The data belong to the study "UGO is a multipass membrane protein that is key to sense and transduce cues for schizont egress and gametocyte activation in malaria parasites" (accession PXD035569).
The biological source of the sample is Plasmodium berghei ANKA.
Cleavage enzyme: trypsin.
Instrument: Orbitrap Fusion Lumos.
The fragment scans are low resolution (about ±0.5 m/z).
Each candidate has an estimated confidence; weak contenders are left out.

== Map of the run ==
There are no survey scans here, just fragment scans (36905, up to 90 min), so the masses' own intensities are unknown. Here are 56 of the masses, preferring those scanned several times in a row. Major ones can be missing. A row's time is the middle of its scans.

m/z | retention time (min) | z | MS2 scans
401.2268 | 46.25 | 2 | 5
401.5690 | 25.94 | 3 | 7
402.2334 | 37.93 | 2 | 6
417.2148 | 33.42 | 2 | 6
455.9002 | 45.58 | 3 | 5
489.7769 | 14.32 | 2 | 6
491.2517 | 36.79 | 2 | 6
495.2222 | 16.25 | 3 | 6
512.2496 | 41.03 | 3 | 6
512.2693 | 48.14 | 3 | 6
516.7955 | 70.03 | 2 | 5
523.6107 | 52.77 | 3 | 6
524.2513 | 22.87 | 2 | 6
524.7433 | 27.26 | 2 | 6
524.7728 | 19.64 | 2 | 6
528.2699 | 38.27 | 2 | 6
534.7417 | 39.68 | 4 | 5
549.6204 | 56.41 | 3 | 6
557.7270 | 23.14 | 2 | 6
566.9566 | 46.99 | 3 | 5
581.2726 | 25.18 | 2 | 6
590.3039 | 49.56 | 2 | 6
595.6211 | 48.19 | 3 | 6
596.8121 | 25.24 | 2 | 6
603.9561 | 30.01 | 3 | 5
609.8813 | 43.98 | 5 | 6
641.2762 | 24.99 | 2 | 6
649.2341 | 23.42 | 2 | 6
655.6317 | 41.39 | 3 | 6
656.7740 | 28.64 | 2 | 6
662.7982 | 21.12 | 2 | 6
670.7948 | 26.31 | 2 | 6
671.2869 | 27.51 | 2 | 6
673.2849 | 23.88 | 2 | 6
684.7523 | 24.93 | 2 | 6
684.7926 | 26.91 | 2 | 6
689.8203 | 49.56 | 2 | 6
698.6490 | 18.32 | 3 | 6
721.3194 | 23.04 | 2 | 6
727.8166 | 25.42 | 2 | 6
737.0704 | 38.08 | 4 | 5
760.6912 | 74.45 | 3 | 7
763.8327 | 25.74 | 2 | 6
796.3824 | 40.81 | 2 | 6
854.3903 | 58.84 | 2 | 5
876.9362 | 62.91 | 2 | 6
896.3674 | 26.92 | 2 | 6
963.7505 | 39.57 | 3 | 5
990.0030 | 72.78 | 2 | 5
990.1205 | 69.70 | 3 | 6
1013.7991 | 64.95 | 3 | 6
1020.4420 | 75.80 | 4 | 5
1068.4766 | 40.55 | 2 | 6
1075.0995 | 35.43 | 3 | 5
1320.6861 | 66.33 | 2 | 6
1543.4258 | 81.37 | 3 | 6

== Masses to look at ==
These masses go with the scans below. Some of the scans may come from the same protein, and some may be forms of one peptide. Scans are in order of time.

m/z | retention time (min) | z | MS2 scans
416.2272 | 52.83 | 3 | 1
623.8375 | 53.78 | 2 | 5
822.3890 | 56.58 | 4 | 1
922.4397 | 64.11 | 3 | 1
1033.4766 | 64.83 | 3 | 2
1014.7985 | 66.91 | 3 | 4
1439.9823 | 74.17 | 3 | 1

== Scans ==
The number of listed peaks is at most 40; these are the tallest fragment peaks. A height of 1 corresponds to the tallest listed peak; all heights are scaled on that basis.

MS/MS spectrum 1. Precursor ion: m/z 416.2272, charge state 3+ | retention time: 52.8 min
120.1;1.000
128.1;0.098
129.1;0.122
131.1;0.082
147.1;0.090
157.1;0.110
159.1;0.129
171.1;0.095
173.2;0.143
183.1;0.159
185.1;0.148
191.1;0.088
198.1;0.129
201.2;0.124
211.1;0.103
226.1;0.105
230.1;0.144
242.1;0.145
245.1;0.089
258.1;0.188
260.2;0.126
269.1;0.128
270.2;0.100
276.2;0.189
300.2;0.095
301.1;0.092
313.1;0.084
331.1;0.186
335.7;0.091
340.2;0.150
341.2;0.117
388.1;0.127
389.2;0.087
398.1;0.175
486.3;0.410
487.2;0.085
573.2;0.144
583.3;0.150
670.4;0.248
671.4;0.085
Ion assignments: 147.1 y1 +K, 276.2 y2 +E, 486.3 y4 +PI, 573.2 y5 +S, 670.4 y6 +P, 335.7 y6++, 201.2 b2 +VT, 129.1 y1-H2O, 258.1 y2-H2O, 173.2 a2, 260.2 a3, 331.1 a4, 120.1 imm F, 487.2 y4 iso1, 671.4 y6 iso1
Rank 1: VTSAAFPSPIEK
Certainty: secure
Could also be: none

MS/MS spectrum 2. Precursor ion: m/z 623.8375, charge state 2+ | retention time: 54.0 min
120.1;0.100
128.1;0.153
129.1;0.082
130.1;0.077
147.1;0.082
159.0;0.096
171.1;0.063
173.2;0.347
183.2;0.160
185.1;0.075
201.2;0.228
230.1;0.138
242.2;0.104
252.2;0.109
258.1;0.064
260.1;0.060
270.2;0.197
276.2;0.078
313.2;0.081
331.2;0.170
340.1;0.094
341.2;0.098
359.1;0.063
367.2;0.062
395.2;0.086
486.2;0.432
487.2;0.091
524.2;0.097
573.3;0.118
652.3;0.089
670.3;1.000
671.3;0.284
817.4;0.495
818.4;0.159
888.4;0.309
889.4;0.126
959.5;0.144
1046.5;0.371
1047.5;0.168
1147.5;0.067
Same neutral mass as scan 1, in a different charge state. Shared peaks include that scan's b2, y1, y2, y4, y5 and y6.
Ion assignments: 147.1 y1 +K, 276.2 y2 +E, 486.2 y4 +PI, 573.3 y5 +S, 670.3 y6 +P, 817.4 y7 +F, 888.4 y8 +A, 959.5 y9 +A, 1046.5 y10 +S, 524.2 y10++, 1147.5 y11 +T, 201.2 b2 +VT, 359.1 b4 +SA, 258.1 y2-H2O, 652.3 y6-H2O, 183.2 b2-H2O, 270.2 b3-H2O, 341.2 b4-H2O, 173.2 a2, 260.1 a3, 331.2 a4, 120.1 imm F, 487.2 y4 iso1, 671.3 y6 iso1, 818.4 y7 iso1, 889.4 y8 iso1, 1047.5 y10 iso1
Rank 1: VTSAAFPSPIEK
Certainty: secure
Could also be: none

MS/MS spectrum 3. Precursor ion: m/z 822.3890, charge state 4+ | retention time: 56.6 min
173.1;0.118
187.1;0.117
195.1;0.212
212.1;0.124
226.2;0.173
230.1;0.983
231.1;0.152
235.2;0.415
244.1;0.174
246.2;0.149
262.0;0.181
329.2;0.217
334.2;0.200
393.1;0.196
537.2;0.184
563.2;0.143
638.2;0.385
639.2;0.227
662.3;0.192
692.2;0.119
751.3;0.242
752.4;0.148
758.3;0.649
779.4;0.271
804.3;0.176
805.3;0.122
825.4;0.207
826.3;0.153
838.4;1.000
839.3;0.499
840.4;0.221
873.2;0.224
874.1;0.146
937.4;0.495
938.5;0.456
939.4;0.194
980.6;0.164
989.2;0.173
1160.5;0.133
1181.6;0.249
Ion assignments: nothing assigned
Rank 1: no reliable match

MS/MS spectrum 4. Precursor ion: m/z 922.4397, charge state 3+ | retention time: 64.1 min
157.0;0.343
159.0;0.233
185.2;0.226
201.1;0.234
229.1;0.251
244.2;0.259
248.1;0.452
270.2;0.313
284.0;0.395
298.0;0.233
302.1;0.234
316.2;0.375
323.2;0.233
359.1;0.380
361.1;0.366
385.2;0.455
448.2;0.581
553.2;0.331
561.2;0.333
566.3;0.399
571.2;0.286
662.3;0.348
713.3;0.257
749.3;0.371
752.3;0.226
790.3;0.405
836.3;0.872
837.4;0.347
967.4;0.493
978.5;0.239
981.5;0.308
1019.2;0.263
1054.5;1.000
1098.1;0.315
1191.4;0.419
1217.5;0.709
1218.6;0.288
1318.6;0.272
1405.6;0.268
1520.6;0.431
Ion assignments: 248.1 y2 +TK, 361.1 y3 +L, 448.2 y4 +S, 561.2 y5 +L, 662.3 y6 +T, 749.3 y7 +S, 836.3 y8 +S, 967.4 y9 +M, 1054.5 y10 +S, 1217.5 y11 +Y, 1318.6 y12 +T, 1405.6 y13 +S, 1520.6 y14 +D, 1098.1 y20++, 1191.4 y22++ +SV, 157.0 b2 +GV, 270.2 b3 +L, 385.2 b4 +D, 571.2 b6 +SV, 553.2 b6-H2O, 752.3 y14-NH3++ or y14-H2O++, 837.4 y8 iso1, 1218.6 y11 iso1
Rank 1: GVLDSVTDQDSKDSTYSMSSTLSLTK
Certainty: secure
Could also be: none

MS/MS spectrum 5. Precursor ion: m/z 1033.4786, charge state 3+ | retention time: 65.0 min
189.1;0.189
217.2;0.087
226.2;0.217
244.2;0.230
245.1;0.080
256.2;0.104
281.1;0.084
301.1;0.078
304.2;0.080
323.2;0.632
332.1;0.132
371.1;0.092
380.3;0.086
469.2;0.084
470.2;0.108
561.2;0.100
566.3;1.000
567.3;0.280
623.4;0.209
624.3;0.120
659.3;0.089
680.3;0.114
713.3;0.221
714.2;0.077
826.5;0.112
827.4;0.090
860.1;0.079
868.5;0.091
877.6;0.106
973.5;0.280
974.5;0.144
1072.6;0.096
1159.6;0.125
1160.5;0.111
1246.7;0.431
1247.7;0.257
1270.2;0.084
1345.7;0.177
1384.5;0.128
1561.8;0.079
Ion assignments: 244.2 y2 +PK, 469.2 y4 +PK, 566.3 y5 +P, 713.3 y6 +F, 826.5 y7 +I, 973.5 y8 +F, 1072.6 y9 +V, 1159.6 y10 +S, 1246.7 y11 +S, 1345.7 y12 +V, 1561.8 y14 +SE, 1384.5 y25++, 332.1 b2 +(cam)-NC(cam), 561.2 b5 +GGD, 281.1 b5++, 877.6 b15++, 371.1 b3-H2O, 868.5 b15-H2O++, 304.2 a2, 226.2 y2-H2O or y4-H2O++, 567.3 y5 iso1, 714.2 y6 iso1, 974.5 y8 iso1, 1160.5 y10 iso1, 1247.7 y11 iso1
Rank 1: (cam)-NC(cam)GGDC(cam)KPC(cam)IC(cam)TGSEVSSVFIFPPKPK
Certainty: favoured
Could also be: NC(cam)GGD(cam)C(cam)KPC(cam)IC(cam)TGSEVSSVFIFPPKPK, outside chance
The doubt is over which residue is modified.

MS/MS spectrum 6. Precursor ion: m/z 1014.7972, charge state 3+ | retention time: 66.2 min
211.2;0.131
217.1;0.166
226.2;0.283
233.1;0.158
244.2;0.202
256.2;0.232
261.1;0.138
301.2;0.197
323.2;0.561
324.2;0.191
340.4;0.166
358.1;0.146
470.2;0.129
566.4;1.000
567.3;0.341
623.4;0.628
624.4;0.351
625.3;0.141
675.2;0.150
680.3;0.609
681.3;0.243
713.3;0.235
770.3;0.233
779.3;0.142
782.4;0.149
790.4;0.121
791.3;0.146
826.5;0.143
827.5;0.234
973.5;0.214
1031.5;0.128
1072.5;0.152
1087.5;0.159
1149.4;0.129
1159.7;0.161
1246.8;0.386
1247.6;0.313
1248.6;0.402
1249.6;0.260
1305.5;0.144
Ion assignments: 244.2 y2 +PK, 566.4 y5 +PPK, 826.5 y7 +IF, 973.5 y8 +F, 1072.5 y9 +V, 1159.7 y10 +S, 1246.8 y11 +S, 226.2 y2-H2O, 1305.5 b11-H2O, 567.3 y5 iso1, 1247.6 y11 iso1
Rank 1: N(deam)C(cam)GGDC(cam)KPC(cam)IC(cam)TGSEVSSVFIFPPKPK
Certainty: favoured
Could also be: none

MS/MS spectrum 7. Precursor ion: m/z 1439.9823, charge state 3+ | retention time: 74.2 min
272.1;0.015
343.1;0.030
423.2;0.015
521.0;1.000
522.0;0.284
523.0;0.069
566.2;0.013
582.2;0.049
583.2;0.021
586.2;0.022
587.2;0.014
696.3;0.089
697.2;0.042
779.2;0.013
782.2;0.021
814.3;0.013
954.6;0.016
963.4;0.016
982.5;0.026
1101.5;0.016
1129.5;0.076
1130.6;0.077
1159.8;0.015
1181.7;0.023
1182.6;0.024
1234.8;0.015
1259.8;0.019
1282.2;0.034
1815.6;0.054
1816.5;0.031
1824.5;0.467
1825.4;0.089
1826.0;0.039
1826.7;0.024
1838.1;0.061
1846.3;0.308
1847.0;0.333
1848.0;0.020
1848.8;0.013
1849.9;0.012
Ion assignments: nothing assigned
Rank 1: none found

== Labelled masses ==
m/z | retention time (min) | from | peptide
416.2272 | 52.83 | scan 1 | VTSAAFPSPIEK
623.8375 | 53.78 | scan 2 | VTSAAFPSPIEK
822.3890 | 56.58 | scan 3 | unlabelled
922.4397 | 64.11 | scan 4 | GVLDSVTDQDSKDSTYSMSSTLSLTK
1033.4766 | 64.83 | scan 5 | (cam)-NC(cam)GGDC(cam)KPC(cam)IC(cam)TGSEVSSVFIFPPKPK (uncertain)
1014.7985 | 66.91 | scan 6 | N(deam)C(cam)GGDC(cam)KPC(cam)IC(cam)TGSEVSSVFIFPPKPK (uncertain)
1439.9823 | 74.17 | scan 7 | unlabelled